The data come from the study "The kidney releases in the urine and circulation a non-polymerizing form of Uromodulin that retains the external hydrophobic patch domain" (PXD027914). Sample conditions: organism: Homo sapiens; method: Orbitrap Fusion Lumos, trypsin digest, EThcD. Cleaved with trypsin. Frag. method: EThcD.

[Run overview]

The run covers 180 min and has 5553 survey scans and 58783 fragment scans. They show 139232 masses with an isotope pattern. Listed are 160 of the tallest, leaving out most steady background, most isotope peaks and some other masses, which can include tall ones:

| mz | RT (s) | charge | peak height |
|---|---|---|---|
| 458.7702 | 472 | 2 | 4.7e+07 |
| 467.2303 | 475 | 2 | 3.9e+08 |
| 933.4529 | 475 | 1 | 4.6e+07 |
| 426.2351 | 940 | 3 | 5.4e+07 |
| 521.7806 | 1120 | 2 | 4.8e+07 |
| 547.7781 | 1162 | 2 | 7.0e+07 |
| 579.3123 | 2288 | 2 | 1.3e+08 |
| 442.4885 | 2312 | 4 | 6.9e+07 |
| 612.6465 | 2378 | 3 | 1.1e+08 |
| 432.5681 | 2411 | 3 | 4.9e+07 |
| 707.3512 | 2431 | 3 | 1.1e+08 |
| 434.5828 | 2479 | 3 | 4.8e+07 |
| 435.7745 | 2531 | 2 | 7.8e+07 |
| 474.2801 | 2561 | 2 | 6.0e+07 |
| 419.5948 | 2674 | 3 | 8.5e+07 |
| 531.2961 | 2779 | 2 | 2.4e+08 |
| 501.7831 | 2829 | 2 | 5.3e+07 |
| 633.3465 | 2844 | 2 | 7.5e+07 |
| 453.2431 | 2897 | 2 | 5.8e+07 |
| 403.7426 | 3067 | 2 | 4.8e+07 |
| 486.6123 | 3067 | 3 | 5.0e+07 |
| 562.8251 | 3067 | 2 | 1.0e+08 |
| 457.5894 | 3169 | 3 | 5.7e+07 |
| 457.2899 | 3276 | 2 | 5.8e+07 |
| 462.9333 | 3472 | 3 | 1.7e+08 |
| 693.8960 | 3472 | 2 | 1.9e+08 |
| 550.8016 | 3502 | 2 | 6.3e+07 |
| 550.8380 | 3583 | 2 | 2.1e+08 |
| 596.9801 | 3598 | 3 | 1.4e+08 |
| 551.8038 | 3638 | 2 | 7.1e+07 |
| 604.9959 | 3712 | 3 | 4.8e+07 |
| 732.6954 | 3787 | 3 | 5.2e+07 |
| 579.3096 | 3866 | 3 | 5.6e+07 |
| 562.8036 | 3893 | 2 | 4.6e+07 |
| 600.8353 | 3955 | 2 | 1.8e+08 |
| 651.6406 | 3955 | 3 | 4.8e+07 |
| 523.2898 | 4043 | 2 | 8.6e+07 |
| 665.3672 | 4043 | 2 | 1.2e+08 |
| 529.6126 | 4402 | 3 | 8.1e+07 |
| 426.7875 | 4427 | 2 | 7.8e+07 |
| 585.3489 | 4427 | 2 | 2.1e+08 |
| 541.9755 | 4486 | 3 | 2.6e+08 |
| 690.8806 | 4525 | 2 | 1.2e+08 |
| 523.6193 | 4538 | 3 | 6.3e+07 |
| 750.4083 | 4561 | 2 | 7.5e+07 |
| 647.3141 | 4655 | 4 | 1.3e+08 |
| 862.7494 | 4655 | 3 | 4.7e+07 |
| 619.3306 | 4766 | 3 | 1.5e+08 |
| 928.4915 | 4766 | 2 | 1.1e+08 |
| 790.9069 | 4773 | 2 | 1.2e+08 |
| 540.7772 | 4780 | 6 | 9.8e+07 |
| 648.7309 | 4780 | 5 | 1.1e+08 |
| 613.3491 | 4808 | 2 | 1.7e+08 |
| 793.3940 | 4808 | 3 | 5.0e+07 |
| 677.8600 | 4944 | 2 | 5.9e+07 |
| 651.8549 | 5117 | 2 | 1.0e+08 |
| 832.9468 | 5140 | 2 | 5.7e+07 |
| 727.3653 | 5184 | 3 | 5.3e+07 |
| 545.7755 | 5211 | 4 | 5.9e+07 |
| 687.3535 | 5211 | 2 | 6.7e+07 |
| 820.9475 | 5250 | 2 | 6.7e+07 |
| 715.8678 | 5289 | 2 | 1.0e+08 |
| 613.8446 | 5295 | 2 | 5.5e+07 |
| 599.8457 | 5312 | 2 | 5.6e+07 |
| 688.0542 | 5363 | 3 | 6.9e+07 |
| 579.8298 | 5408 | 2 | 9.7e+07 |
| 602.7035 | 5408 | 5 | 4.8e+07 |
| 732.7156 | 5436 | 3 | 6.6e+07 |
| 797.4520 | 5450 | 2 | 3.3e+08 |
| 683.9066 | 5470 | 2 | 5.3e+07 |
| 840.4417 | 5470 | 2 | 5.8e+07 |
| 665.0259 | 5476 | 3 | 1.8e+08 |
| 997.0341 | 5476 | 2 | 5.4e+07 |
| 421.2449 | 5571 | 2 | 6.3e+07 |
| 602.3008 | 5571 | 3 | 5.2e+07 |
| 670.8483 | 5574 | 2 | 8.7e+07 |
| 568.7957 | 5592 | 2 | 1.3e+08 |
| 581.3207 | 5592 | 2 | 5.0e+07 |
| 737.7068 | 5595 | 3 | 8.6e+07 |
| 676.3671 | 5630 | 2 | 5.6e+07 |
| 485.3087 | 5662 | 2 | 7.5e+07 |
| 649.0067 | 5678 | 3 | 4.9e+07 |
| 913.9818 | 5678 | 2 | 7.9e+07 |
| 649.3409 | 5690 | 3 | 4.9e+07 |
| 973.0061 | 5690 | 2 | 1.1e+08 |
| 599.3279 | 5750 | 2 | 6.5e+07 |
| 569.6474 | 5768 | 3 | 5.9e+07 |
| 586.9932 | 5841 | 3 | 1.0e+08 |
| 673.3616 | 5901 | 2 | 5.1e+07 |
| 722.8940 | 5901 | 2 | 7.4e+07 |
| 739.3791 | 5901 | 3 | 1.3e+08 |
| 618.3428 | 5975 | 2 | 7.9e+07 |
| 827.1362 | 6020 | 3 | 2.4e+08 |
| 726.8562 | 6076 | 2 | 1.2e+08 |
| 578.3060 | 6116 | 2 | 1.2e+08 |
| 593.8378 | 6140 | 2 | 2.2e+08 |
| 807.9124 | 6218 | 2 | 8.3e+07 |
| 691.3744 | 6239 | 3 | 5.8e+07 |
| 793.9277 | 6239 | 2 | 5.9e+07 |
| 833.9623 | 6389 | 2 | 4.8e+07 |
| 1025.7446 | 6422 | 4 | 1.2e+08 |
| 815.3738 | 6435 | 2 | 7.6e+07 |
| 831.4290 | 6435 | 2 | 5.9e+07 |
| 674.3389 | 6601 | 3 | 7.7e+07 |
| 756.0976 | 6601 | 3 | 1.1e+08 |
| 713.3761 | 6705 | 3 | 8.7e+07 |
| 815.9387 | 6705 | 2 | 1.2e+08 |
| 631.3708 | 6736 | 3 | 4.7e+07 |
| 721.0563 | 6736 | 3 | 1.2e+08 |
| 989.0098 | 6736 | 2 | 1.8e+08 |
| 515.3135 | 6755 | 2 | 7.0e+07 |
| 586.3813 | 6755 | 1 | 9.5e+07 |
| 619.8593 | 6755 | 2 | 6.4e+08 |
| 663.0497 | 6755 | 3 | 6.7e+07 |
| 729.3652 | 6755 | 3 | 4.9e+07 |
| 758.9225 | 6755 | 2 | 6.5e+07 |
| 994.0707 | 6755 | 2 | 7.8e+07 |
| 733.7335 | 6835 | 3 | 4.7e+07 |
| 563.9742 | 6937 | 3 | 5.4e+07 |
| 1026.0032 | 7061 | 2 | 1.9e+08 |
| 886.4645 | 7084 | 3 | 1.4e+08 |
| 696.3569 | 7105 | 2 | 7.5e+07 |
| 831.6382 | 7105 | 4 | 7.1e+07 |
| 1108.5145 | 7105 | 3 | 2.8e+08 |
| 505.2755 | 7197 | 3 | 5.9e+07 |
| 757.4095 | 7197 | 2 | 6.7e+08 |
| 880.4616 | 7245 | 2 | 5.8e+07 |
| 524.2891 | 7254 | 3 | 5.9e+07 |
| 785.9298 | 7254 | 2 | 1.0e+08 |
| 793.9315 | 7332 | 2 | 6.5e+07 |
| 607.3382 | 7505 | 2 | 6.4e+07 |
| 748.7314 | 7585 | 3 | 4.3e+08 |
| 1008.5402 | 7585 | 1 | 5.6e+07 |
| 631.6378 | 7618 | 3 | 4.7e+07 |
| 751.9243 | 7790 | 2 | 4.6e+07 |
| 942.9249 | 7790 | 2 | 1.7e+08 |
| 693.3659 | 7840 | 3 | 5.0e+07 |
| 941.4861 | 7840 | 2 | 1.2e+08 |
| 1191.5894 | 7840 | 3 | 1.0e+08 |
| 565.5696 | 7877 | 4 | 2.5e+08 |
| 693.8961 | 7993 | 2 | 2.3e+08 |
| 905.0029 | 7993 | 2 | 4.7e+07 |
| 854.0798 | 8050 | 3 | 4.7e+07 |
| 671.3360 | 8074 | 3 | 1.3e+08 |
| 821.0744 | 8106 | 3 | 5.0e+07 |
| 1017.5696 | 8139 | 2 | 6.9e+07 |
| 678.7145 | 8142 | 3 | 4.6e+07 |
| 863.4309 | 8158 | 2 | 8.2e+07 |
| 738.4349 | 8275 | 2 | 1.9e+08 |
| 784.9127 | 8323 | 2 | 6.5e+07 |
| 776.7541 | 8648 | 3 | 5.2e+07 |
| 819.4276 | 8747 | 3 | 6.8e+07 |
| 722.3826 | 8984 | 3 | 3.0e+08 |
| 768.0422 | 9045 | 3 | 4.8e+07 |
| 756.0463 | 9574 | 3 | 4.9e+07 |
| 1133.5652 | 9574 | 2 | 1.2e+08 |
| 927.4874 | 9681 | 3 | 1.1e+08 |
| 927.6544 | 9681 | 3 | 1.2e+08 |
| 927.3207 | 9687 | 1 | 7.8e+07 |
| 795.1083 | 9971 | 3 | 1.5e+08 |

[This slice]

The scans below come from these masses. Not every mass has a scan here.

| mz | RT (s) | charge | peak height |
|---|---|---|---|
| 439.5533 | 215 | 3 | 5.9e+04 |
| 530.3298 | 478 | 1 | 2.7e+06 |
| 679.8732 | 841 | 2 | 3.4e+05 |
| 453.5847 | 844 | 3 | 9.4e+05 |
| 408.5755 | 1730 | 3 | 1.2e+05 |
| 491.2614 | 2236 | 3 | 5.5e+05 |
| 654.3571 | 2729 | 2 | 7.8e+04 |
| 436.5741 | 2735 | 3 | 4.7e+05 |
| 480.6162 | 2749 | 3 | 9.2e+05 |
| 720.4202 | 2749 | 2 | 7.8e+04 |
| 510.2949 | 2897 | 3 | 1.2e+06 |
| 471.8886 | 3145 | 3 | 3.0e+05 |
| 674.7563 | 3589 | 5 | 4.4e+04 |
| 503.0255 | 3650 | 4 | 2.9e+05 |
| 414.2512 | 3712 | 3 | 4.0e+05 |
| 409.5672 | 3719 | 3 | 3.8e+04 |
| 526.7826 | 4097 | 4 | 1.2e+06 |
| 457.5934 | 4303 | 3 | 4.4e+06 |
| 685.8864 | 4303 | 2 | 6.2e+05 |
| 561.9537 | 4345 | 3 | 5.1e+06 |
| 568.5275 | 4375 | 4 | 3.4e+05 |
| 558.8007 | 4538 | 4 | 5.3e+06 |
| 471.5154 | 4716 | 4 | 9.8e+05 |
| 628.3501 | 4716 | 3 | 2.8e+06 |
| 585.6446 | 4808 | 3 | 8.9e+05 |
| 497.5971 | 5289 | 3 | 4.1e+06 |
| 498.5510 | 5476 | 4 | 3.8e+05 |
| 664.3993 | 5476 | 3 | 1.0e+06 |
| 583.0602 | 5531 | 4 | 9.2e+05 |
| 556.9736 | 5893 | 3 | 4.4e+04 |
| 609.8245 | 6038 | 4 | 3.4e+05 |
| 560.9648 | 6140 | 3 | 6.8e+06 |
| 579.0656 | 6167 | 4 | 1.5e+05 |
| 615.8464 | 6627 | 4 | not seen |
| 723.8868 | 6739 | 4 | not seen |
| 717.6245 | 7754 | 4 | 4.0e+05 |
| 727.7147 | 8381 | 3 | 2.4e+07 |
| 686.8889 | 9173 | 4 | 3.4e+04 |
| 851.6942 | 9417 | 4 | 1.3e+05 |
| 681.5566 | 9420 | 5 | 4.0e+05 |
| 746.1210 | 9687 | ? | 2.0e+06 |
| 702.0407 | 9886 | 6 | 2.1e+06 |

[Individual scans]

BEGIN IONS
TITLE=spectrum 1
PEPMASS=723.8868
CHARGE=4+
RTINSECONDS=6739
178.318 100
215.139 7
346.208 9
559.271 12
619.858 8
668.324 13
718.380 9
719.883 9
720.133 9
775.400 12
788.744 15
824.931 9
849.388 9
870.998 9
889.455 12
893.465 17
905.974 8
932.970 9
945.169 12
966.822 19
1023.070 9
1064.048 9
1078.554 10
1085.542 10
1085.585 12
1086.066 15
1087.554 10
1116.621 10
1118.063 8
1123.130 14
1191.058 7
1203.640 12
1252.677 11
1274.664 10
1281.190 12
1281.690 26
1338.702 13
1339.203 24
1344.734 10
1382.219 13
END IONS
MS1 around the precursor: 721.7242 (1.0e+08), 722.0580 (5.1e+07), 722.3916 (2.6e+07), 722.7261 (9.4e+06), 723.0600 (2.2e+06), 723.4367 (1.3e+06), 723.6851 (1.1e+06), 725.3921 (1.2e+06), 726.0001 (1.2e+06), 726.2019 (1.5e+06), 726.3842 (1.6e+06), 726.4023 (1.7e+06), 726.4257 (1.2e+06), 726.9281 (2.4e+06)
Explained peaks: 215.139 b2; 346.208 c3; 775.400 z15^2; 788.744 y22^3; 824.931 z16^2; 849.388 z8; 889.455 z17^2; 893.465 y25^3; 932.970 z18^2; 1023.070 c19^2; 1116.621 c10; 1118.063 z21^2; 1123.130 c21^2; 1252.677 c23^2; 1274.664 z24^2; 1281.190 c24^2; 1281.690 c24^2+i; 1338.702 c25^2; 1339.203 c25^2+i; 1344.734 c12; 1382.219 c26^2
Candidate: TINTVLQLESEVKVPAAPHLSC[+57.0215]VGDSK
Estimated confidence: 75%
Other candidates: TLNTVLQLESEVKVPAAPHLSC[+57.0215]VGDSK, 25%
The I/L forms fit the peaks equally well.

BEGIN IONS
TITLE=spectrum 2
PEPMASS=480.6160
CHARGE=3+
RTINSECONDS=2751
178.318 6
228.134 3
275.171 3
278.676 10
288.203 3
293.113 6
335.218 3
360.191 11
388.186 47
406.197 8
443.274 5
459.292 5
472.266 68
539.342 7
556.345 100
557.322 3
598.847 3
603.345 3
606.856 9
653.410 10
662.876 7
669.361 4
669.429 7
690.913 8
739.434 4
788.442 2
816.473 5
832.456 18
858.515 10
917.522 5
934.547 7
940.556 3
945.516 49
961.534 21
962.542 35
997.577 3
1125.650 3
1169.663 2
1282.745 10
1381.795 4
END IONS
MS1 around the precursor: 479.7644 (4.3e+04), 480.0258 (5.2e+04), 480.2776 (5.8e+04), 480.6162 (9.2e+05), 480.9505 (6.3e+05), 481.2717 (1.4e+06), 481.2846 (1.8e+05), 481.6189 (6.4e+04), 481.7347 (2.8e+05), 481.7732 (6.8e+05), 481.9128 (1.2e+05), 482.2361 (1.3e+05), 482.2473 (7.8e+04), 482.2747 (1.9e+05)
Explained peaks: 228.134 b2; 288.203 y2; 557.322 y10^2; 598.847 z11^2; 603.345 c6; 606.856 y11^2; 662.876 z12^2; 739.434 z6; 858.515 c8; 940.556 z8+H; 997.577 z9+H; 1169.663 c11; 1282.745 c12
Candidate: VQVTGTVRDPVLR
Estimated confidence: 90%

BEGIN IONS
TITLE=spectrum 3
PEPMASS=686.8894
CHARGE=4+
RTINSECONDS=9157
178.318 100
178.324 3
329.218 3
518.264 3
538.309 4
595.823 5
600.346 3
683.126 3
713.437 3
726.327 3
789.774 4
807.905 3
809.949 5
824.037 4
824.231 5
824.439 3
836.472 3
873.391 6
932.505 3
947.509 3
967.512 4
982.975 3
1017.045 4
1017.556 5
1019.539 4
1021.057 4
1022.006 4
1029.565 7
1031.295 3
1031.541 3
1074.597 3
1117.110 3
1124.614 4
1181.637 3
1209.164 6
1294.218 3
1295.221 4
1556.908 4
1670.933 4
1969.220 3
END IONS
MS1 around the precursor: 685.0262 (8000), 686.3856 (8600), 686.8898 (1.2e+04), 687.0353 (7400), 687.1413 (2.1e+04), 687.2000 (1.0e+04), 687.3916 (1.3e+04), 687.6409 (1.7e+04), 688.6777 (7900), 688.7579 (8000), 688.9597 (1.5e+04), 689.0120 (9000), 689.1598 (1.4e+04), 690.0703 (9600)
Explained peaks: 329.218 c3; 538.309 z9^2; 595.823 z10^2; 713.437 z6; 967.512 z18^2; 1017.045 c20^2; 1017.556 c20^2+i; 1074.597 y9-NH3; 1117.110 c22^2; 1209.164 z23^2; 1294.218 c25^2; 1670.933 c17
Candidate: TPLAVLLSAASSDALKDHPQLSQLLR
Estimated confidence: 90%

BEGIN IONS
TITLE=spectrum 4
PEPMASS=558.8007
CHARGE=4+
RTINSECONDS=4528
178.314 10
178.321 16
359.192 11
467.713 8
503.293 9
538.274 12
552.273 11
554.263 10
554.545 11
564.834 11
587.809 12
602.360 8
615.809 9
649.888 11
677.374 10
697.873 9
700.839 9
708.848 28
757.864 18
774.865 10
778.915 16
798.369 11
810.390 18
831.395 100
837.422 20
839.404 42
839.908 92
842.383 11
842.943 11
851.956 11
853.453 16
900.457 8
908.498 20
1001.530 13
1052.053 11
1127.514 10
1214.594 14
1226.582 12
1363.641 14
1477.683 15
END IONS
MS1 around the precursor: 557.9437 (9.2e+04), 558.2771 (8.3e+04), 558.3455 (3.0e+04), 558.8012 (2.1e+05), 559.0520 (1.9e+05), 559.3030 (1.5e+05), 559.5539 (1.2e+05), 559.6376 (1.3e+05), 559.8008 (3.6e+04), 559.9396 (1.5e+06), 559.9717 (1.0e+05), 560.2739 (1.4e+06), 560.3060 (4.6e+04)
Explained peaks: 467.713 b7^2; 554.545 precursor-NH3^4; 564.834 y11^2; 649.888 y13^2; 677.374 c5; 778.915 z15^2; 842.943 z16^2; 851.956 c15^2; 900.457 z17^2; 908.498 c16^2; 1001.530 c18^2; 1052.053 c19^2
Candidate: IRFDQNC[+57.0215]GIGIKPVSLEGTK
Estimated confidence: 99%

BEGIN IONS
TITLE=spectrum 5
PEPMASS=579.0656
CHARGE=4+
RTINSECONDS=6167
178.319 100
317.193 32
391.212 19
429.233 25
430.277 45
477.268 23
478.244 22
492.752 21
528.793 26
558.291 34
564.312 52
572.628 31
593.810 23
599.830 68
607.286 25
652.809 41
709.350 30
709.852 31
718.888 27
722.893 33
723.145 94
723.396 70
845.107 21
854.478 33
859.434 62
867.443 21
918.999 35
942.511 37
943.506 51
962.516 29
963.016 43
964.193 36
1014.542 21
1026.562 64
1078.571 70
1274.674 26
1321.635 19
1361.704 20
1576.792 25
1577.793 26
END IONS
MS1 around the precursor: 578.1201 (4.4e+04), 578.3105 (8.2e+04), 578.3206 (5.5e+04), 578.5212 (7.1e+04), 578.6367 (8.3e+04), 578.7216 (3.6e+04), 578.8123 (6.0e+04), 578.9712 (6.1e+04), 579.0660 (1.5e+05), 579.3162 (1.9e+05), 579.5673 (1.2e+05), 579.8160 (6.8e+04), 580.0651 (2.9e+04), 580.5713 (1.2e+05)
Explained peaks: 391.212 c3; 429.233 z5; 477.268 z10^2; 478.244 c4; 528.793 y11^2; 558.291 b10^2; 564.312 y12^2; 593.810 b11^2; 599.830 y13^2; 607.286 c5; 854.478 z18^2; 918.999 z19^2; 943.506 c18^2; 962.516 z20^2; 963.016 z20^2+i; 1014.542 c20^2; 1026.562 z21^2; 1078.571 c22^2; 1274.674 c12; 1361.704 c13
Candidate: MNKSELIDAIAASADIPKAAAGR
Estimated confidence: 90%

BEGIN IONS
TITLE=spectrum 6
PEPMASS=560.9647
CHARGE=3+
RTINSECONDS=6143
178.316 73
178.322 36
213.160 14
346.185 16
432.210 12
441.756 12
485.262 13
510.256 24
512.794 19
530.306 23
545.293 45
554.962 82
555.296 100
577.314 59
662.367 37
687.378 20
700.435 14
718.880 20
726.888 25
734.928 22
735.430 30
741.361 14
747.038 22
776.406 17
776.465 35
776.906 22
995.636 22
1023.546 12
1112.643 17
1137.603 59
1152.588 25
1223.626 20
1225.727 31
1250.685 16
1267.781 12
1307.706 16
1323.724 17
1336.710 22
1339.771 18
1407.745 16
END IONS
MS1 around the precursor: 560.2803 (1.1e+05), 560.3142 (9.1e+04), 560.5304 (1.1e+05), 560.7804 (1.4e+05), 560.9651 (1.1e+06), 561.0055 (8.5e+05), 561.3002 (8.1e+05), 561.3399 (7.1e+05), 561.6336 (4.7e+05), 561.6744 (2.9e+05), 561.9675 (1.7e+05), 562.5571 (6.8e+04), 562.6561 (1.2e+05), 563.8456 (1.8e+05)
Explained peaks: 213.160 internal VL; 346.185 z4; 432.210 c4; 510.256 b5-H2O; 512.794 y10^2; 530.306 z6; 545.293 c5; 554.962 precursor-H2O^3; 555.296 precursor-H2O^3+i; 577.314 y11^2; 662.367 y13^2; 718.880 z14^2; 726.888 y14^2; 776.406 c15^2; 776.906 c15^2+i; 1023.546 c9; 1137.603 z11; 1152.588 c10; 1223.626 c11; 1250.685 z12; 1307.706 z13; 1323.724 y13; 1336.710 c12; 1407.745 c13
Candidate: EVEGLEVLHEALASGK
Estimated confidence: 99%

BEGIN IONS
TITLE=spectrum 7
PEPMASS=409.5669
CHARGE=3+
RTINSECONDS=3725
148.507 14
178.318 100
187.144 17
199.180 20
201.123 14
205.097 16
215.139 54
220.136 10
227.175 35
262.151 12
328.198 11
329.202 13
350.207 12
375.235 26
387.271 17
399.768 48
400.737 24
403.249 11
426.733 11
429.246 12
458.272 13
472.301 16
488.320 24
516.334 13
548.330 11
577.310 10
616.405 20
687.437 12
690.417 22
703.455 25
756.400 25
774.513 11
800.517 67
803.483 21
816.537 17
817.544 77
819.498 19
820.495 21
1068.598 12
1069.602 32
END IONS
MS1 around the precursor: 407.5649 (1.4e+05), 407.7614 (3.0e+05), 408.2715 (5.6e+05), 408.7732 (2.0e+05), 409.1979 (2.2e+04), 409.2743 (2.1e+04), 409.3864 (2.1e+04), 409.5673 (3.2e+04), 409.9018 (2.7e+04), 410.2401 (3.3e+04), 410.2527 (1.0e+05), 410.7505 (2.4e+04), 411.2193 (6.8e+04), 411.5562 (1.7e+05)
Explained peaks: 262.151 y2; 328.198 y6-H2O^2; 375.235 y3; 472.301 z4; 488.320 y4; 756.400 c8; 1068.598 z10; 1069.602 c11
Candidate: AANPISANLISR
Estimated confidence: 99%

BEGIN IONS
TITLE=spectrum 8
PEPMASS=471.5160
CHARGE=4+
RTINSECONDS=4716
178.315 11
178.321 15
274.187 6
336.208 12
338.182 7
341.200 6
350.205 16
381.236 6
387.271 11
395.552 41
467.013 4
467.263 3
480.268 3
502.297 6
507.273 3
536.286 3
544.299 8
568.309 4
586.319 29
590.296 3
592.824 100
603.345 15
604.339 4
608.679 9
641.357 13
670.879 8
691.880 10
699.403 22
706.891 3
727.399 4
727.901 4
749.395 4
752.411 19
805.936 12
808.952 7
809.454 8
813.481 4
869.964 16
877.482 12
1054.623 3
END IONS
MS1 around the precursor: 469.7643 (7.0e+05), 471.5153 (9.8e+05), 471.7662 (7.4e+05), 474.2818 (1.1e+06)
Explained peaks: 274.187 c2; 341.200 b6-H2O^2; 350.205 b6^2; 381.236 z3; 387.271 c3; 395.552 y10^3; 467.013 precursor-H2O^4; 467.263 precursor-NH3^4; 480.268 y8^2; 502.297 c4; 536.286 z9^2; 544.299 z4; 568.309 b5-H2O; 586.319 b5; 592.824 y10^2; 603.345 c5; 641.357 z11^2; 670.879 c12^2; 691.880 z12^2; 699.403 b6; 749.395 z13^2; 752.411 c13^2; 805.936 z14^2; 808.952 c14^2; 809.454 c14^2+i; 813.481 c7; 869.964 z15^2; 877.482 c15^2; 1054.623 c9
Candidate: KQIDTLPQIASQYLHK
Estimated confidence: 99%

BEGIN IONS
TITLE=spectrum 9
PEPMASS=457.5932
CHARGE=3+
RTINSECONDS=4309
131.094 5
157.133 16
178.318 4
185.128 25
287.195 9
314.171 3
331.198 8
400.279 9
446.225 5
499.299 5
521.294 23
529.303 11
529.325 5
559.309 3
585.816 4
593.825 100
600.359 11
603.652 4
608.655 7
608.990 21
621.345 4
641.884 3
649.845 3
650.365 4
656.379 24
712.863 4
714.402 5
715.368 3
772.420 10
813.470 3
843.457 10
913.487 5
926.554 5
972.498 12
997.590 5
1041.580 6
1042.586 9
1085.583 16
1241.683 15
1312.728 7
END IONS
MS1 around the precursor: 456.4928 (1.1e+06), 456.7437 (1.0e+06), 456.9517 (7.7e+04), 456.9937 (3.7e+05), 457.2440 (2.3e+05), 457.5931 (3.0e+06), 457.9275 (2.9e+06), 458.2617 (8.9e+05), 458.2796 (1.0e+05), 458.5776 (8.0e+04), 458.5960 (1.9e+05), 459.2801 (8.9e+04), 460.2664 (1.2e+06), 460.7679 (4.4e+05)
Explained peaks: 131.094 z1; 157.133 a2; 185.128 b2; 287.195 z2; 314.171 b3; 331.198 c3; 400.279 z3; 446.225 c4; 521.294 z9^2; 529.303 y9^2; 529.325 z4; 559.309 c5; 585.816 z10^2; 593.825 y10^2; 600.359 z5; 621.345 c11^2; 650.365 y11^2; 714.402 z6; 772.420 c7; 813.470 z7; 843.457 c8; 926.554 z8; 972.498 c9; 1041.580 z9; 1042.586 z9+H; 1085.583 c10; 1241.683 c11
Candidate: ALEDIVNAEIRK
Estimated confidence: 99%

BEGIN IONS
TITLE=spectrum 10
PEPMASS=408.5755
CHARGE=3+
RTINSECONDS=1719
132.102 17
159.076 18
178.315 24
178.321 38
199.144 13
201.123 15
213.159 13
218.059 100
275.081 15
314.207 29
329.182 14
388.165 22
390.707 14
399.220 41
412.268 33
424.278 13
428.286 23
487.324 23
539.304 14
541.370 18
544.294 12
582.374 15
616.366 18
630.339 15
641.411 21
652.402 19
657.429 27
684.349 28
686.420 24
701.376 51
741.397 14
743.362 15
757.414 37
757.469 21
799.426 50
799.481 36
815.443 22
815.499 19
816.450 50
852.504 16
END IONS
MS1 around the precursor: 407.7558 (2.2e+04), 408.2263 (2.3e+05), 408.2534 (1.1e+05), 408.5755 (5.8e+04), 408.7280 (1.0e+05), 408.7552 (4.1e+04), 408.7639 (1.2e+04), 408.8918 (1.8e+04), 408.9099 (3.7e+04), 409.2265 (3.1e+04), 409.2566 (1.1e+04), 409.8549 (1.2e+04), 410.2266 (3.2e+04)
Explained peaks: none
Candidate: unknown
A peptide near this m/z would explain some peaks: GC[+57.0215]GIKPAL/2 at m/z 408.23, with 132.102 y1; 218.059 b2; 275.081 b3; 388.165 b4; 428.286 y4; 541.370 y5; 684.349 b7

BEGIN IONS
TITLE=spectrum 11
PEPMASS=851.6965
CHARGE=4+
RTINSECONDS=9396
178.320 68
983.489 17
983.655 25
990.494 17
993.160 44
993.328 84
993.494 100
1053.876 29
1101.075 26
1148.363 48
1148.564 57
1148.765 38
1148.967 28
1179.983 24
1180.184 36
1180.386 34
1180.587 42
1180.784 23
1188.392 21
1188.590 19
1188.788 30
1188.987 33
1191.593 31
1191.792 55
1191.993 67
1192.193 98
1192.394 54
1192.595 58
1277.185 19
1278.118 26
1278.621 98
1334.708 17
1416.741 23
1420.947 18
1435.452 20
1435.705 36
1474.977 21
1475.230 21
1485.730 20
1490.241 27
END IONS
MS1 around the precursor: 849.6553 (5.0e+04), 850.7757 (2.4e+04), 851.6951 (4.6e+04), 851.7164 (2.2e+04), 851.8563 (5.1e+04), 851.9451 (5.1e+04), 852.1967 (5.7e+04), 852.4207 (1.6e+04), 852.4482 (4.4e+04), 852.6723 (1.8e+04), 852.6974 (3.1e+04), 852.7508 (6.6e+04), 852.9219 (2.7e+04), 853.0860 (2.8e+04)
Explained peaks: 1053.876 z29^3; 1101.075 z20^2; 1277.185 c24^2; 1334.708 c25^2
Candidate: LDAIC[+57.0215]HVAVAHVPADLVDEIVGLKDYLNSEK
Estimated confidence: 60%
Other candidates: other, 40%

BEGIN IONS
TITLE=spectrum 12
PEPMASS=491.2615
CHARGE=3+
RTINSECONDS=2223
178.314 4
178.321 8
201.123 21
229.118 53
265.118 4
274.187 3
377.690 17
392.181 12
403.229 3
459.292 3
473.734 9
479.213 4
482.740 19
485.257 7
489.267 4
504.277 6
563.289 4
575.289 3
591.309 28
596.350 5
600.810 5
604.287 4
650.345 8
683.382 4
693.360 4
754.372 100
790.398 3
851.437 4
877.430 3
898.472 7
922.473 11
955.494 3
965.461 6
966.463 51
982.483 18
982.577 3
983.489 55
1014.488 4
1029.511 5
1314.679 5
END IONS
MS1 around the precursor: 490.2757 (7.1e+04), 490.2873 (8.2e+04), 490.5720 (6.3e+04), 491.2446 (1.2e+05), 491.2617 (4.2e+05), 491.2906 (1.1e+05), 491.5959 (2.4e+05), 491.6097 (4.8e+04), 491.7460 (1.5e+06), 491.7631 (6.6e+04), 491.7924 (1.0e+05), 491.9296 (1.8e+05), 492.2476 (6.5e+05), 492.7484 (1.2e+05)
Explained peaks: 459.292 c5; 485.257 precursor-H2O^3; 563.289 b12^2; 596.350 c6; 600.810 y12^2; 650.345 y13^2; 683.382 c7; 790.398 z8; 877.430 z9; 898.472 c10; 1014.488 z10; 1029.511 c11; 1314.679 c14
Candidate: ATVIGHSTGGMLATR
Estimated confidence: 75%
Other candidates: ATVLGHSTGGMLATR, 10%
The I/L forms fit the peaks equally well.

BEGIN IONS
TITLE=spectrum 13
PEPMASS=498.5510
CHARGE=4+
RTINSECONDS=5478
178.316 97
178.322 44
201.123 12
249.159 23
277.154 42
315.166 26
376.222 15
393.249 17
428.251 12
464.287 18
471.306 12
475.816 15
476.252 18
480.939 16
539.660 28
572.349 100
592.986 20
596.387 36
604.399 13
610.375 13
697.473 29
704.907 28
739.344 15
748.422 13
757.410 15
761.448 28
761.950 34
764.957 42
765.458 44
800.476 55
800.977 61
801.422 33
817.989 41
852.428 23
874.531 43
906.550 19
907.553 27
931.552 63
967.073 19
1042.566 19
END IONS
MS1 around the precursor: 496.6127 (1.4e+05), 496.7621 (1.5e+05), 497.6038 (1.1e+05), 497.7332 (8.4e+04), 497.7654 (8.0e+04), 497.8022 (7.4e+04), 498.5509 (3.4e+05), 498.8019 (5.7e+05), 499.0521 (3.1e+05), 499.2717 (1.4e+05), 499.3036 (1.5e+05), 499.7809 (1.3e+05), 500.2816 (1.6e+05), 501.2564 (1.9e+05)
Explained peaks: 249.159 a2; 277.154 b2; 376.222 b3; 393.249 c3; 464.287 c4; 471.306 z4; 475.816 z8^2; 572.349 y16^3; 596.387 z11^2; 604.399 y11^2; 697.473 z6; 704.907 c13^2; 761.448 c14^2; 761.950 c14^2+i; 764.957 z14^2; 765.458 z14^2+i; 800.476 z15^2; 800.977 z15^2+i; 801.422 c7; 817.989 c15^2; 874.531 c16^2; 906.550 z17^2; 931.552 c17^2; 1042.566 c10
Candidate: YLVAAEHAGIRPLLLLNK
Estimated confidence: 99%

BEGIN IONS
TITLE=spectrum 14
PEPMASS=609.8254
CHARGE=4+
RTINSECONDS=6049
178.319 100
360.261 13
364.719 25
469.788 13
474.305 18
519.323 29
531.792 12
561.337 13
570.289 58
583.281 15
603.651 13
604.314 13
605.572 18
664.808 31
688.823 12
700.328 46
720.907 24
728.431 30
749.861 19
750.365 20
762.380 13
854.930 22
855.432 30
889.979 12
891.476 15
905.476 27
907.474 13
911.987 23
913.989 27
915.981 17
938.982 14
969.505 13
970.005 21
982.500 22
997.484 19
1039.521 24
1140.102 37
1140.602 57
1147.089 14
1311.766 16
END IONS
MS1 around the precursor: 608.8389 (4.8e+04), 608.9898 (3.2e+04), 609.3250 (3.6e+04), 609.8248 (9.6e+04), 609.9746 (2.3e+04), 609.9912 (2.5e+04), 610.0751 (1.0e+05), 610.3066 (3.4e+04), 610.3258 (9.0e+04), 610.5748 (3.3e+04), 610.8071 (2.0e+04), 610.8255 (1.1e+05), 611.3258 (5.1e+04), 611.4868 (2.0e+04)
Explained peaks: 360.261 c3; 364.719 b7^2; 469.788 b9^2; 474.305 c4; 519.323 b10^2; 561.337 c5; 570.289 y16^3; 605.572 precursor-NH3^4; 664.808 y12^2; 700.328 y13^2; 720.907 c14^2; 728.431 b7; 749.861 y14^2; 750.365 y14^2+i; 854.930 y16^2; 855.432 y16^2+i; 911.987 c18^2; 938.982 z18^2; 969.505 c19^2; 970.005 c19^2+i; 982.500 z19^2; 997.484 z9; 1039.521 z20^2; 1140.102 c22^2; 1140.602 c22^2+i; 1311.766 c13
Candidate: KLTNSLAPLVADAESTHGDLLDR
Estimated confidence: 99%

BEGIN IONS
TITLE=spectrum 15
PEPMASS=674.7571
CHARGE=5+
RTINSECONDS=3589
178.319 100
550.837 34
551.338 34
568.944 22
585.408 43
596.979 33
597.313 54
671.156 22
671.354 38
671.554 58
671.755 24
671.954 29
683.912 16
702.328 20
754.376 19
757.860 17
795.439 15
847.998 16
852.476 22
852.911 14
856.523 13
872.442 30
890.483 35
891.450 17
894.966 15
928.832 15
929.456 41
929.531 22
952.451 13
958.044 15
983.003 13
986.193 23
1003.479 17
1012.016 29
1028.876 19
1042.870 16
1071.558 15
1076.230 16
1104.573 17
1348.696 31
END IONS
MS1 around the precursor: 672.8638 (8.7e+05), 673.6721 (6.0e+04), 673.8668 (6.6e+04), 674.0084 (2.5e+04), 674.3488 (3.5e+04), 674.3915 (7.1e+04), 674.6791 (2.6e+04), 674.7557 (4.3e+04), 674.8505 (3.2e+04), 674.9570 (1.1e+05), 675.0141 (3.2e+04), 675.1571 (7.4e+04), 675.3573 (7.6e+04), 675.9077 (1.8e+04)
Explained peaks: 585.408 c5; 671.156 precursor-H2O^5; 671.354 precursor-NH3^5; 671.554 precursor-NH3^5+i; 671.755 precursor-NH3^5+2i; 671.954 precursor-NH3^5+3i; 683.912 c13^2; 702.328 z7; 795.439 c23^3; 847.998 c17^2; 856.523 c8; 890.483 c26^3; 929.456 z28^3; 929.531 c18^2; 952.451 z19^2; 958.044 c19^2; 1003.479 y10; 1028.876 c30^3; 1042.870 z31^3; 1071.558 c32^3
Candidate: QVLVKDGVAPSRVTAVGYGESRPVADNATEAGR
Estimated confidence: 90%

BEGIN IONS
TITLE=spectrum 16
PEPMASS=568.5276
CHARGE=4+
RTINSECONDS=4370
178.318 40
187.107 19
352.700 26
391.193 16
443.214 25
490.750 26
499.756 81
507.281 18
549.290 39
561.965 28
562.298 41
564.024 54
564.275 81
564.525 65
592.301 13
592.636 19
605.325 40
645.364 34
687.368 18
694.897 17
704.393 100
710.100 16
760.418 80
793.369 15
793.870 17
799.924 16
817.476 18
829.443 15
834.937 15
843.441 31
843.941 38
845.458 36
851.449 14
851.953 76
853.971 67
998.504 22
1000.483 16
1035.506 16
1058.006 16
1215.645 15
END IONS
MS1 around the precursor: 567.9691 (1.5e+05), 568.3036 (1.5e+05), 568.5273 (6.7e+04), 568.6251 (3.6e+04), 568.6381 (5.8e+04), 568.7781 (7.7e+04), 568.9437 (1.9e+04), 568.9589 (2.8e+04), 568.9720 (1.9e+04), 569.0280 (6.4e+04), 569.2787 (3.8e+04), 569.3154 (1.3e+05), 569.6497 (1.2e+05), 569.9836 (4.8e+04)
Explained peaks: 564.024 precursor-H2O^4; 564.275 precursor-NH3^4; 564.525 precursor-NH3^4+i; 592.301 y16^3; 592.636 y16^3+i; 687.368 z6; 793.369 c14^2; 793.870 c14^2+i; 799.924 z15^2; 1000.483 c18^2
Candidate: EGYFC[+57.0215]ADIKDSKPGAPVFNR
Estimated confidence: 90%

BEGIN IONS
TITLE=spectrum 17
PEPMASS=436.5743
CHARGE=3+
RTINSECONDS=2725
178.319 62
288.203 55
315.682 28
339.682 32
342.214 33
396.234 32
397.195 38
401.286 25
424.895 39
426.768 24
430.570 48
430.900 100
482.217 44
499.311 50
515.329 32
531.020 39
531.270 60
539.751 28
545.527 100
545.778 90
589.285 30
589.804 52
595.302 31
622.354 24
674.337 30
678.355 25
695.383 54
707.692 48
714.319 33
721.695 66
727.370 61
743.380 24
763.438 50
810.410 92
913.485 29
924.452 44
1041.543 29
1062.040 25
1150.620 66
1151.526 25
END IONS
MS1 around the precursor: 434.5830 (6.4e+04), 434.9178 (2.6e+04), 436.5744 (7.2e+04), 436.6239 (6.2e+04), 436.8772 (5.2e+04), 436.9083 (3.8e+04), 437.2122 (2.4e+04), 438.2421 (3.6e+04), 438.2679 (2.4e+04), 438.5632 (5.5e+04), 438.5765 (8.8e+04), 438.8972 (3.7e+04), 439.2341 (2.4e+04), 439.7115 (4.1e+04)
Explained peaks: 288.203 y2; 315.682 y5^2; 339.682 b6^2; 396.234 c3; 397.195 b7^2; 401.286 y3; 430.570 precursor-H2O^3; 430.900 precursor-NH3^3; 499.311 z4; 515.329 y4; 589.804 z10^2; 678.355 b6; 695.383 c6; 743.380 z6; 810.410 c7; 913.485 z8; 924.452 c8; 1041.543 z9; 1150.620 c10
Candidate: IHQLGEDNLLR
Estimated confidence: 99%

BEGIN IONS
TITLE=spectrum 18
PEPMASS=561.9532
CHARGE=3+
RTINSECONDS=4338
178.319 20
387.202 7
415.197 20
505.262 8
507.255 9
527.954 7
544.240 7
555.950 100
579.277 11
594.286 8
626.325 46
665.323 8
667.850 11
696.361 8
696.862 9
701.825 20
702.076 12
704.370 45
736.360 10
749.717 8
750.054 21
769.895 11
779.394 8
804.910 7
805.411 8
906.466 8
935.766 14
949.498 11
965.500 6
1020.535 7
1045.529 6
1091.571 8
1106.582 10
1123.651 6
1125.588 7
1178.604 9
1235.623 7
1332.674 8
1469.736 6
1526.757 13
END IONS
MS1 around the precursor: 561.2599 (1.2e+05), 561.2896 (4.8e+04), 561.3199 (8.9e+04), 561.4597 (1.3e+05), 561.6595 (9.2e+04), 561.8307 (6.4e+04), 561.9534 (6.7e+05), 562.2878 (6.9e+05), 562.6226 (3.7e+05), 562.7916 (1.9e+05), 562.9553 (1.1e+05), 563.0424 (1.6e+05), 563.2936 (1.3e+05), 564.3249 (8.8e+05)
Explained peaks: 415.197 b4-H2O; 505.262 y11^2; 507.255 z5; 544.240 b5-H2O; 555.950 precursor-H2O^3; 579.277 c5; 594.286 z6; 626.325 y13^2; 665.323 z7; 667.850 z14^2; 696.361 z15^2; 696.862 z15^2+i; 704.370 y15^2; 736.360 z8; 769.895 z16^2; 779.394 c7; 906.466 z10; 949.498 c9; 1020.535 c10; 1091.571 c11; 1106.582 z12; 1178.604 c12; 1235.623 c13; 1332.674 c14; 1469.736 c15; 1526.757 c16
Candidate: EFGVELSAVAASGPHGR
Estimated confidence: 99%

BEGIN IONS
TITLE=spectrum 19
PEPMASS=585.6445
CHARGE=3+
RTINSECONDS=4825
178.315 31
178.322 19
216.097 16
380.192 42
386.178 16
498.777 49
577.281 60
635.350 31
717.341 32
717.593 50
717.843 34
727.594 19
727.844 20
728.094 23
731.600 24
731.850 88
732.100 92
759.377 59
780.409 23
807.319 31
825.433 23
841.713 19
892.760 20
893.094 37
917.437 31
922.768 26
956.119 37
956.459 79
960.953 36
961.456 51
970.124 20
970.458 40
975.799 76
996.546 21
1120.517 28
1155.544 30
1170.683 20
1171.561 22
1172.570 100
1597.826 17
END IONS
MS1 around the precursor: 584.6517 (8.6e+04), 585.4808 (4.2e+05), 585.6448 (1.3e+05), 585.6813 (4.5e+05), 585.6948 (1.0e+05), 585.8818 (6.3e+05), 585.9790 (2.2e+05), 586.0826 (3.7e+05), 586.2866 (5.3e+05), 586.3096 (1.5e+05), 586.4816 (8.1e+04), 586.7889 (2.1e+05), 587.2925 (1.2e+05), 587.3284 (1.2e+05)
Explained peaks: 380.192 y6^2; 759.377 y6; 996.546 b10; 1597.826 c15
Candidate: VVALNTQNGVPAWETR
Estimated confidence: 60%
Other candidates: other, 40%

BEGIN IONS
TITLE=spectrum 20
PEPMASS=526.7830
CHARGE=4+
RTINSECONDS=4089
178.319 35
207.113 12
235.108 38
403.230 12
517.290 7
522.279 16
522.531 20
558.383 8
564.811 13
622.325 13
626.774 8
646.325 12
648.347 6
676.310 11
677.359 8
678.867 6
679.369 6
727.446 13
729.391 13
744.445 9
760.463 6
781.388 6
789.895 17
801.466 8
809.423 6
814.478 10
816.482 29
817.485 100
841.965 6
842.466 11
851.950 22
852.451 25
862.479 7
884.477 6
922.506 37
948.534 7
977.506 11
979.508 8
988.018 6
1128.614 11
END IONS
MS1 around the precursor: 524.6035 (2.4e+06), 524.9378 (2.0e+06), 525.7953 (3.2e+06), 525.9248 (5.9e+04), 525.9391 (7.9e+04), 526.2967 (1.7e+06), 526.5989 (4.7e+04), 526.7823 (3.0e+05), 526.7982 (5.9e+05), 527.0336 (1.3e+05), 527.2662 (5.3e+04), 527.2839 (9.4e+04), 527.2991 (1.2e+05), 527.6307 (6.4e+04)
Explained peaks: 403.230 c4; 522.279 precursor-H2O^4; 522.531 precursor-NH3^4; 564.811 c10^2; 622.325 c11^2; 646.325 z10^2; 648.347 z5; 678.867 c12^2; 679.369 c12^2+i; 727.446 c7; 729.391 c13^2; 814.478 c8; 841.965 c15^2; 842.466 c15^2+i; 851.950 z14^2; 852.451 z14^2+i; 862.479 z7; 977.506 z8; 979.508 b17^2; 988.018 c17^2; 1128.614 c10
Candidate: QGLSKPVSWQDLTKPEYK
Estimated confidence: 99%

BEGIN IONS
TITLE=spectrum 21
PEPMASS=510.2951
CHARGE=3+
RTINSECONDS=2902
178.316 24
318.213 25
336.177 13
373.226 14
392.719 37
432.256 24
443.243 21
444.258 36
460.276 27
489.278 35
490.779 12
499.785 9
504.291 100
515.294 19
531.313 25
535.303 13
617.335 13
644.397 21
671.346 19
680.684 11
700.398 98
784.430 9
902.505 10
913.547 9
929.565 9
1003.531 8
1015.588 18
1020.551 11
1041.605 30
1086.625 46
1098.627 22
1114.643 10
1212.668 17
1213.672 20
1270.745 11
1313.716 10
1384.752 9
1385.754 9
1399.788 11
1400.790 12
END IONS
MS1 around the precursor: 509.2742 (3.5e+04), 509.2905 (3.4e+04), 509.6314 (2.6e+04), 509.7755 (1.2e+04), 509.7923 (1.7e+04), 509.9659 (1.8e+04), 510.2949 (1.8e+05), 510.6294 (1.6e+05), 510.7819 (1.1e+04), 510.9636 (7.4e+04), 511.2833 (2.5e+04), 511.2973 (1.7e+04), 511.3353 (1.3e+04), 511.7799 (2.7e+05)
Explained peaks: 318.213 c3; 336.177 b7^2; 392.719 b8^2; 432.256 c4; 443.243 b9^2; 444.258 z4; 460.276 y4; 489.278 c5; 490.779 b10-H2O^2; 499.785 b10^2; 504.291 precursor-H2O^3; 515.294 z5; 531.313 y5; 535.303 b11^2; 617.335 c6; 644.397 y6; 671.346 b7; 700.398 c14^2; 784.430 b8; 902.505 c9; 913.547 z9; 929.565 y9; 1015.588 c10; 1041.605 z10; 1086.625 c11; 1098.627 z11; 1114.643 y11; 1212.668 z12; 1213.672 z12+H; 1270.745 c13; 1313.716 z13; 1384.752 z14; 1385.754 z14+H; 1399.788 c14; 1400.790 c14+i
Candidate: KATNGQALTLAAIEK
Estimated confidence: 99%

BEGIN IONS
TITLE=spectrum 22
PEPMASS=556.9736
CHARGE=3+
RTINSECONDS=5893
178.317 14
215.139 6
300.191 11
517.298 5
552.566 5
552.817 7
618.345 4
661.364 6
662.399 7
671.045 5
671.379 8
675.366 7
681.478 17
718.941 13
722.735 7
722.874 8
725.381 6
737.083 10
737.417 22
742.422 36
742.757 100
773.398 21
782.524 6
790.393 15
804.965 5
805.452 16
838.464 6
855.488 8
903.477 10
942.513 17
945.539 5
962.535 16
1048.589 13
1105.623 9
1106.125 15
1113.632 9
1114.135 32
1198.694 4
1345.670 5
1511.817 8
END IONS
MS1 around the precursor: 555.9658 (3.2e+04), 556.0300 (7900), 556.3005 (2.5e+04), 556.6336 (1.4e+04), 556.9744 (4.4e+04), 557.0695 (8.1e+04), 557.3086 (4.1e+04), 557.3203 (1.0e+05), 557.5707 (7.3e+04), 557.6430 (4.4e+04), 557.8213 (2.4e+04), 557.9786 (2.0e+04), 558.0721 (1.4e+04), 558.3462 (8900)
Explained peaks: 661.364 y12^2; 725.381 z6; 838.464 z7; 945.539 c9; 1198.694 c11; 1511.817 c14
Candidate: LSFPDVVGLRPTPDR
Estimated confidence: 90%

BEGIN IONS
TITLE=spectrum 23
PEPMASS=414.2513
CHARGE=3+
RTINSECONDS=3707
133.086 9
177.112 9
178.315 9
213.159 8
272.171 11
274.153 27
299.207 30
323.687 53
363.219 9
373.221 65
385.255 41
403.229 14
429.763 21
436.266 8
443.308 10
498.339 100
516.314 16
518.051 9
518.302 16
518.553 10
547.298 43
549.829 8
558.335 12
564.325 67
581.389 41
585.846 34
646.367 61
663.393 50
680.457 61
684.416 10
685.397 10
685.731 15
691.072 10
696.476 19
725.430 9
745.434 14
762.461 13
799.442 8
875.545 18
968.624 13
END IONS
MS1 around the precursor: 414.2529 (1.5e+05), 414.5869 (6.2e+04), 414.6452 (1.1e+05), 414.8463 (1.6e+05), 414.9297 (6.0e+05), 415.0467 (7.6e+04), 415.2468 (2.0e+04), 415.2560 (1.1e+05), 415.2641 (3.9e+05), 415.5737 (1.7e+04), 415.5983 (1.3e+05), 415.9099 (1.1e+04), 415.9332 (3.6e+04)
Explained peaks: 363.219 b7^2; 403.229 y3; 443.308 c4; 516.314 y4; 558.335 c5; 564.325 y10^2; 684.416 z6; 725.430 b7; 799.442 z7; 968.624 c9
Candidate: IGRVDAILIDR
Estimated confidence: 99%
Apparently also in the isolation window: HIPAQVVLIPR/3 at m/z 414.93, with 272.171 y2; 385.255 y3; 498.339 y4; 547.298 b5; 646.367 b6; 696.476 y6; 745.434 b7

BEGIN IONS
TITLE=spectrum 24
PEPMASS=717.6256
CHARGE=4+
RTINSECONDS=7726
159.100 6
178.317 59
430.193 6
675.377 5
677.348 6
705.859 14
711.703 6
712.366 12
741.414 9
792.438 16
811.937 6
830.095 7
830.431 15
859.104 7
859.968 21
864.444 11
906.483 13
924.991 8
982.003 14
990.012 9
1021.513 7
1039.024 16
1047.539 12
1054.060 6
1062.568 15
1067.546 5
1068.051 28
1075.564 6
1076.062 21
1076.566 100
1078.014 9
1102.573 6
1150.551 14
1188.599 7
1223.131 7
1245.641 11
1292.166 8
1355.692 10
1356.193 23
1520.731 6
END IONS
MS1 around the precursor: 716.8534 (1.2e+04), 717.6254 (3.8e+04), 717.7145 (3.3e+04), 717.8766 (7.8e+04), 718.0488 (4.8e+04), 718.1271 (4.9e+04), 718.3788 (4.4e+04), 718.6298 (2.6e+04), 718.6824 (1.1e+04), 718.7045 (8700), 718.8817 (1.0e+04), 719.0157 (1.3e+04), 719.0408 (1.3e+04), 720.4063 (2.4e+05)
Explained peaks: 159.100 z1; 792.438 c6; 830.095 z20^3; 830.431 z20^3+i; 859.104 z21^3; 859.968 z14^2; 864.444 y21^3; 906.483 c7; 982.003 z16^2; 990.012 y16^2; 1021.513 c8; 1039.024 z17^2; 1150.551 c9; 1188.599 y19^2; 1223.131 c20^2; 1355.692 c22^2; 1356.193 c22^2+i; 1520.731 c12
Candidate: YISKPWNDEELQLVLQQTLEHQR
Estimated confidence: 90%

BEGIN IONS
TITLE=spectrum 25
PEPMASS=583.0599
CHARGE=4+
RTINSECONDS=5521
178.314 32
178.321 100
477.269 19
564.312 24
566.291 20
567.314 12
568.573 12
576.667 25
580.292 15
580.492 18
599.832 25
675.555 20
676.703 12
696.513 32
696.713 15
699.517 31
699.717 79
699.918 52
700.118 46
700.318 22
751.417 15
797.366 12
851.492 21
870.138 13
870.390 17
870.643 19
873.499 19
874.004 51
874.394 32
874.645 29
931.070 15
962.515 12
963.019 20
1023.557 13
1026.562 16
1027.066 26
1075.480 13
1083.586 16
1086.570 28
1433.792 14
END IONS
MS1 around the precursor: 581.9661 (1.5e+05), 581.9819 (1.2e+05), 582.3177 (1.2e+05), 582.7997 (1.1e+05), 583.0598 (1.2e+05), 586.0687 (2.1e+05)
Compared with scan 5, the neutral mass is about 15.98 Da heavier. Shared peaks include that scan's y12^2, y13^2, z10^2, z20^2 and z21^2. Shifted by that mass, divided by the ion's charge: that scan's b10^2 to 566.291, c22^2 to 1086.570.
Explained peaks: 477.269 z10^2; 564.312 y12^2; 566.291 b10^2; 599.832 y13^2; 962.515 z20^2; 963.019 z20^2+i; 1026.562 z21^2; 1027.066 z21^2+i; 1083.586 z22^2; 1086.570 c22^2
Candidate: M[+15.9949]NKSELIDAIAASADIPKAAAGR
Estimated confidence: 90%

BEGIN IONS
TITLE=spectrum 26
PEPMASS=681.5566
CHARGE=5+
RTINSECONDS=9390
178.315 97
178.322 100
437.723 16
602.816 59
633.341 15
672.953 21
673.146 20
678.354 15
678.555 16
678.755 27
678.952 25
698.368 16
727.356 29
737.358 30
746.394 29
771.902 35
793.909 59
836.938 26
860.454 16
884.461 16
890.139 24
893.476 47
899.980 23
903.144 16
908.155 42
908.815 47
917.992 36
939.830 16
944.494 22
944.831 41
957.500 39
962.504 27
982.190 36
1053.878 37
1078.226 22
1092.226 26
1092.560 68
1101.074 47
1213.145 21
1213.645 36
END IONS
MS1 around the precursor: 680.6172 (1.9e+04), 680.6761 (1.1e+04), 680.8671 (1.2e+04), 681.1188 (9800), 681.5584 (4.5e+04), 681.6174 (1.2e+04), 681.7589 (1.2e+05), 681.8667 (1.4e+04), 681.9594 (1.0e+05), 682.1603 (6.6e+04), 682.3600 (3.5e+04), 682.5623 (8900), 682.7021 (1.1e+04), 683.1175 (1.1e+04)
Explained peaks: 602.816 c11^2; 633.341 y11^2; 727.356 c6; 737.358 z6; 746.394 z13^2; 793.909 c15^2; 860.454 z24^3; 884.461 b25^3; 890.139 c25^3; 893.476 z25^3; 899.980 c17^2; 917.992 y16^2; 944.494 y26^3; 944.831 y26^3+i; 957.500 c18^2; 982.190 c27^3; 1053.878 z29^3; 1092.226 c30^3; 1092.560 y9-NH3; 1101.074 z20^2; 1213.145 y22^2; 1213.645 y22^2+i
Candidate: LDAIC[+57.0215]HVAVAHVPADLVDEIVGLKDYLNSEK
Estimated confidence: 90%

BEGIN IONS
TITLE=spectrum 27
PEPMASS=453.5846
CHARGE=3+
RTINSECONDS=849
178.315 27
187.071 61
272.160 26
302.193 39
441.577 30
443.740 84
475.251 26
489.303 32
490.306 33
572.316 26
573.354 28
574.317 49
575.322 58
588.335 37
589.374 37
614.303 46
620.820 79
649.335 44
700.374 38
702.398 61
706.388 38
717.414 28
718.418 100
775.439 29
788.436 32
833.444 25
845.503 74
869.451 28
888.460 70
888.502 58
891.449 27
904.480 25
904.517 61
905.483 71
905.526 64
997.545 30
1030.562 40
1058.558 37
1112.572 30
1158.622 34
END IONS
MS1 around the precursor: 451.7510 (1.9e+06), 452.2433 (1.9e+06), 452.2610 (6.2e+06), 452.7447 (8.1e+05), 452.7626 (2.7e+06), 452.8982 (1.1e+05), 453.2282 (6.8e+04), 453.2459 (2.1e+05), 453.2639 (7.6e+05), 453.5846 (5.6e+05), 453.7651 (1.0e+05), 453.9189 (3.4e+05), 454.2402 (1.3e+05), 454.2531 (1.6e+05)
Explained peaks: 302.193 c2; 475.251 y4; 572.316 z5; 588.335 y5; 700.374 z6; 788.436 c7; 1030.562 c9; 1058.558 z10; 1158.622 c10
Candidate: RQAISSQIEQAK
Estimated confidence: 98%

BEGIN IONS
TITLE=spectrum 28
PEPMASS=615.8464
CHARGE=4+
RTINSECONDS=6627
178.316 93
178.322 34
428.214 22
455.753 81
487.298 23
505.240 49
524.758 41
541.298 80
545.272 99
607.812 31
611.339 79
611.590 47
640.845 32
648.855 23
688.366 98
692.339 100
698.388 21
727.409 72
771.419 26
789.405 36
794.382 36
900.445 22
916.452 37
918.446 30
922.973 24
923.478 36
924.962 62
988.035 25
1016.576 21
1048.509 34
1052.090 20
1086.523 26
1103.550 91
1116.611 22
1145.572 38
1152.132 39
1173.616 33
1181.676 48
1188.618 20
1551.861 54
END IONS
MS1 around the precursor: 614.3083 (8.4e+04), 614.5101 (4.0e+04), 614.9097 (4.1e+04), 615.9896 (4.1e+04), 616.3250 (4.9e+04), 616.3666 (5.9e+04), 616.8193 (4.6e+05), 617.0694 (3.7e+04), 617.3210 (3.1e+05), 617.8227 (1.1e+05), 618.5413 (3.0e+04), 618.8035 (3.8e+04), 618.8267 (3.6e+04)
Explained peaks: 455.753 z8^2; 487.298 c4; 611.339 precursor-H2O^4; 611.590 precursor-NH3^4; 640.845 z11^2; 648.855 y11^2; 698.388 y12^2; 988.035 z18^2; 1016.576 c18^2; 1052.090 c19^2; 1116.611 c20^2; 1152.132 c21^2; 1181.676 c11; 1551.861 c14
Candidate: EALRGPAWALVEQLRPVQAEAR
Estimated confidence: 90%
Apparently also in the isolation window: ALNELFPDWK/2 at m/z 616.82, with 428.214 b4; 541.298 b5; 545.272 y4; 688.366 b6; 692.339 y5; 900.445 b8; 1048.509 y8; 1086.523 b9

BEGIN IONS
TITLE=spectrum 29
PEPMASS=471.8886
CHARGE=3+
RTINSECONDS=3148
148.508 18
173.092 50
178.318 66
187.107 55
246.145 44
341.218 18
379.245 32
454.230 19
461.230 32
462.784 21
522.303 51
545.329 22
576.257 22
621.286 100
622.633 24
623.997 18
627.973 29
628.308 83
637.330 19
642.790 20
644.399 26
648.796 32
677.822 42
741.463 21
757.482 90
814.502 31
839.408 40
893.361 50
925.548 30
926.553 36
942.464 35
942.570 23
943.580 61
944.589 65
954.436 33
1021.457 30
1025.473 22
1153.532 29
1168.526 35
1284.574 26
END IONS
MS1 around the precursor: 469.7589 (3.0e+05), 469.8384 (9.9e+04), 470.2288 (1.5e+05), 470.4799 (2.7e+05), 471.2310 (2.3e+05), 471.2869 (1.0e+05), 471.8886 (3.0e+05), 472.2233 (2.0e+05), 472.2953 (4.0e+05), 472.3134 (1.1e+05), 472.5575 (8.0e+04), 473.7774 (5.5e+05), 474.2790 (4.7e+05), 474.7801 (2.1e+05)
Explained peaks: 173.092 b2; 461.230 z5; 522.303 c5; 576.257 z6; 621.286 y12^2; 637.330 c6; 642.790 c13^2; 648.796 z13^2; 839.408 c8; 893.361 z9; 954.436 c9; 1021.457 z10; 1025.473 c10; 1153.532 c12; 1168.526 z11; 1284.574 c13
Candidate: TAGFKDAMDAAGMK
Estimated confidence: 99%

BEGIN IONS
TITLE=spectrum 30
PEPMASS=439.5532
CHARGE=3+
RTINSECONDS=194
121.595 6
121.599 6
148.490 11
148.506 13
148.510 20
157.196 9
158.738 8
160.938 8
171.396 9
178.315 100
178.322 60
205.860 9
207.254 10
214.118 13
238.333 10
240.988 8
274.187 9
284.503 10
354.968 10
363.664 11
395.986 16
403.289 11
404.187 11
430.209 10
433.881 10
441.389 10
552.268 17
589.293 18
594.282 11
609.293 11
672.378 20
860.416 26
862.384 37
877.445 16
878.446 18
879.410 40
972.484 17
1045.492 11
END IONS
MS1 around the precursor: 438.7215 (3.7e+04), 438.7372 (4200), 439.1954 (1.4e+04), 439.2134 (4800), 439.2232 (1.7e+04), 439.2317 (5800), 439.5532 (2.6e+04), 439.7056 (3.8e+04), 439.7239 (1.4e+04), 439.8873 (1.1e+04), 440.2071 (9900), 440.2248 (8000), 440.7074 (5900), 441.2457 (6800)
Explained peaks: 214.118 b2; 430.209 c8^2; 433.881 precursor-NH3^3; 552.268 y11^2; 589.293 y6; 594.282 c12^2; 609.293 y12^2; 972.484 z10; 1045.492 c10
Candidate: VNDAAKENADAAK
Estimated confidence: 80%
Other candidates: other, 20%

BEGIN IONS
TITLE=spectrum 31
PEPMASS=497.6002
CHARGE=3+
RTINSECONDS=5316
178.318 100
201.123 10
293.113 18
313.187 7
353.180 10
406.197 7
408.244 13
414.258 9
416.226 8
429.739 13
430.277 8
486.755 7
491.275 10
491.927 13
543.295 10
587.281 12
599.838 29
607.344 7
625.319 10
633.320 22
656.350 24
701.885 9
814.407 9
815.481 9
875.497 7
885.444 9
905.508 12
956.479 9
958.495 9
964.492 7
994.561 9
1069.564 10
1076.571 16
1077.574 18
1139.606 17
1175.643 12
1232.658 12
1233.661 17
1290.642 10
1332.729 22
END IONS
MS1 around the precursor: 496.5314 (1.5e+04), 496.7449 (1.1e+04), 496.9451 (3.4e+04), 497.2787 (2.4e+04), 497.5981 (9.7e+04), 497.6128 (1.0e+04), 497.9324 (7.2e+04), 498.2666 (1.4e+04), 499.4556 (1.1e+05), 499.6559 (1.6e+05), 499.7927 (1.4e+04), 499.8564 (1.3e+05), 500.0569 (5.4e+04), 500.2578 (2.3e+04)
Explained peaks: 313.187 b3; 416.226 z4; 491.927 precursor-NH3^3; 633.320 y6; 875.497 c8; 958.495 z9; 1076.571 c10; 1077.574 c10+i; 1175.643 c11; 1232.658 c12; 1233.661 c12+i; 1290.642 z12
Candidate: LAQFGEVLNSVGEK
Estimated confidence: 99%

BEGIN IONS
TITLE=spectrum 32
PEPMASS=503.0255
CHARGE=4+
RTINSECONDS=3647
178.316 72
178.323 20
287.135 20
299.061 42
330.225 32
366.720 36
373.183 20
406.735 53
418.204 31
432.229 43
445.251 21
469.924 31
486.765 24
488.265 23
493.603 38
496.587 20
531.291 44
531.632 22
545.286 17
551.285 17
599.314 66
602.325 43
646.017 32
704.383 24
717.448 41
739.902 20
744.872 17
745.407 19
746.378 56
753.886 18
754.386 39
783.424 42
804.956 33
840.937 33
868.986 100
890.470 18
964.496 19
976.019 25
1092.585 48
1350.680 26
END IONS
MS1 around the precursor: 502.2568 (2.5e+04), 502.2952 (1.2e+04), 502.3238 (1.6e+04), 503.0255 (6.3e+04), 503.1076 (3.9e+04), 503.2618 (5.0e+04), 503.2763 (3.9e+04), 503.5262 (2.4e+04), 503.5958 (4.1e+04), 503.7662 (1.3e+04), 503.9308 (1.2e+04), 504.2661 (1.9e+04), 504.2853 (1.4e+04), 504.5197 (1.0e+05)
Explained peaks: 330.225 c3; 406.735 y7^2; 418.204 y3; 432.229 b12^3; 445.251 c4; 469.924 b13^3; 486.765 c9^2; 493.603 b14^3; 531.291 y4; 551.285 c10^2; 599.314 b11^2; 602.325 y5; 646.017 z17^3; 704.383 b13^2; 739.902 b14^2; 783.424 z14^2; 804.956 c15^2; 840.937 z15^2; 868.986 c16^2; 890.470 z16^2
Candidate: GRVDQVKGDELPLALQDR
Estimated confidence: 99%

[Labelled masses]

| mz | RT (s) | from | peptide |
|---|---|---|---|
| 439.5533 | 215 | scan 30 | VNDAAKENADAAK (uncertain) |
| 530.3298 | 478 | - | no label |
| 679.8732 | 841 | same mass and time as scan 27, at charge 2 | RQAISSQIEQAK |
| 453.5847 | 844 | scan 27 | RQAISSQIEQAK |
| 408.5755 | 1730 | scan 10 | no label |
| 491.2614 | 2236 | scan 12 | ATVIGHSTGGMLATR (I or L uncertain) |
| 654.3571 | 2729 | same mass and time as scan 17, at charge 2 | IHQLGEDNLLR |
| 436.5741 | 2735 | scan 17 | IHQLGEDNLLR |
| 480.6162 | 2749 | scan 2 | VQVTGTVRDPVLR |
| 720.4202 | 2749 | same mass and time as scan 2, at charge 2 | VQVTGTVRDPVLR |
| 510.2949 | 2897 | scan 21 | KATNGQALTLAAIEK |
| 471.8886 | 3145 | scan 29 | TAGFKDAMDAAGMK |
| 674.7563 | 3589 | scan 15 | QVLVKDGVAPSRVTAVGYGESRPVADNATEAGR |
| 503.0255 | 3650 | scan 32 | GRVDQVKGDELPLALQDR |
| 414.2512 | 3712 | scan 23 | IGRVDAILIDR |
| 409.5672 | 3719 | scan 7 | AANPISANLISR |
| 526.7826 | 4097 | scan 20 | QGLSKPVSWQDLTKPEYK |
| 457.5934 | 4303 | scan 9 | ALEDIVNAEIRK |
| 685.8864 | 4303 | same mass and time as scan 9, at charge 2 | ALEDIVNAEIRK |
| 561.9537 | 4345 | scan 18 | EFGVELSAVAASGPHGR |
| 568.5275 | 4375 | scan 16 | EGYFC[+57.0215]ADIKDSKPGAPVFNR |
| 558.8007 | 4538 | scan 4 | IRFDQNC[+57.0215]GIGIKPVSLEGTK |
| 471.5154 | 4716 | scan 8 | KQIDTLPQIASQYLHK |
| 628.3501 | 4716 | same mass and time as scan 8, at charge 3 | KQIDTLPQIASQYLHK |
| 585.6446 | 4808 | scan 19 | VVALNTQNGVPAWETR (uncertain) |
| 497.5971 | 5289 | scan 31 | LAQFGEVLNSVGEK |
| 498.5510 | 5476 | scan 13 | YLVAAEHAGIRPLLLLNK |
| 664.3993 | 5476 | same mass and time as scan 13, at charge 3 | YLVAAEHAGIRPLLLLNK |
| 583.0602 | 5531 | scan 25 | M[+15.9949]NKSELIDAIAASADIPKAAAGR |
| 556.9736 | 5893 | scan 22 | LSFPDVVGLRPTPDR |
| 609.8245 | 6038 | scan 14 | KLTNSLAPLVADAESTHGDLLDR |
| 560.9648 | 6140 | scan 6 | EVEGLEVLHEALASGK |
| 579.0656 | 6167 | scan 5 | MNKSELIDAIAASADIPKAAAGR |
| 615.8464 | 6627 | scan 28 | EALRGPAWALVEQLRPVQAEAR |
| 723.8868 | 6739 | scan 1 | TINTVLQLESEVKVPAAPHLSC[+57.0215]VGDSK (I or L uncertain) |
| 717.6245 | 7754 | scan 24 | YISKPWNDEELQLVLQQTLEHQR |
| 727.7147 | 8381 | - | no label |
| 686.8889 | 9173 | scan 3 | TPLAVLLSAASSDALKDHPQLSQLLR |
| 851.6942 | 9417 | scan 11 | LDAIC[+57.0215]HVAVAHVPADLVDEIVGLKDYLNSEK (uncertain) |
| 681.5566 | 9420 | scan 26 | LDAIC[+57.0215]HVAVAHVPADLVDEIVGLKDYLNSEK |
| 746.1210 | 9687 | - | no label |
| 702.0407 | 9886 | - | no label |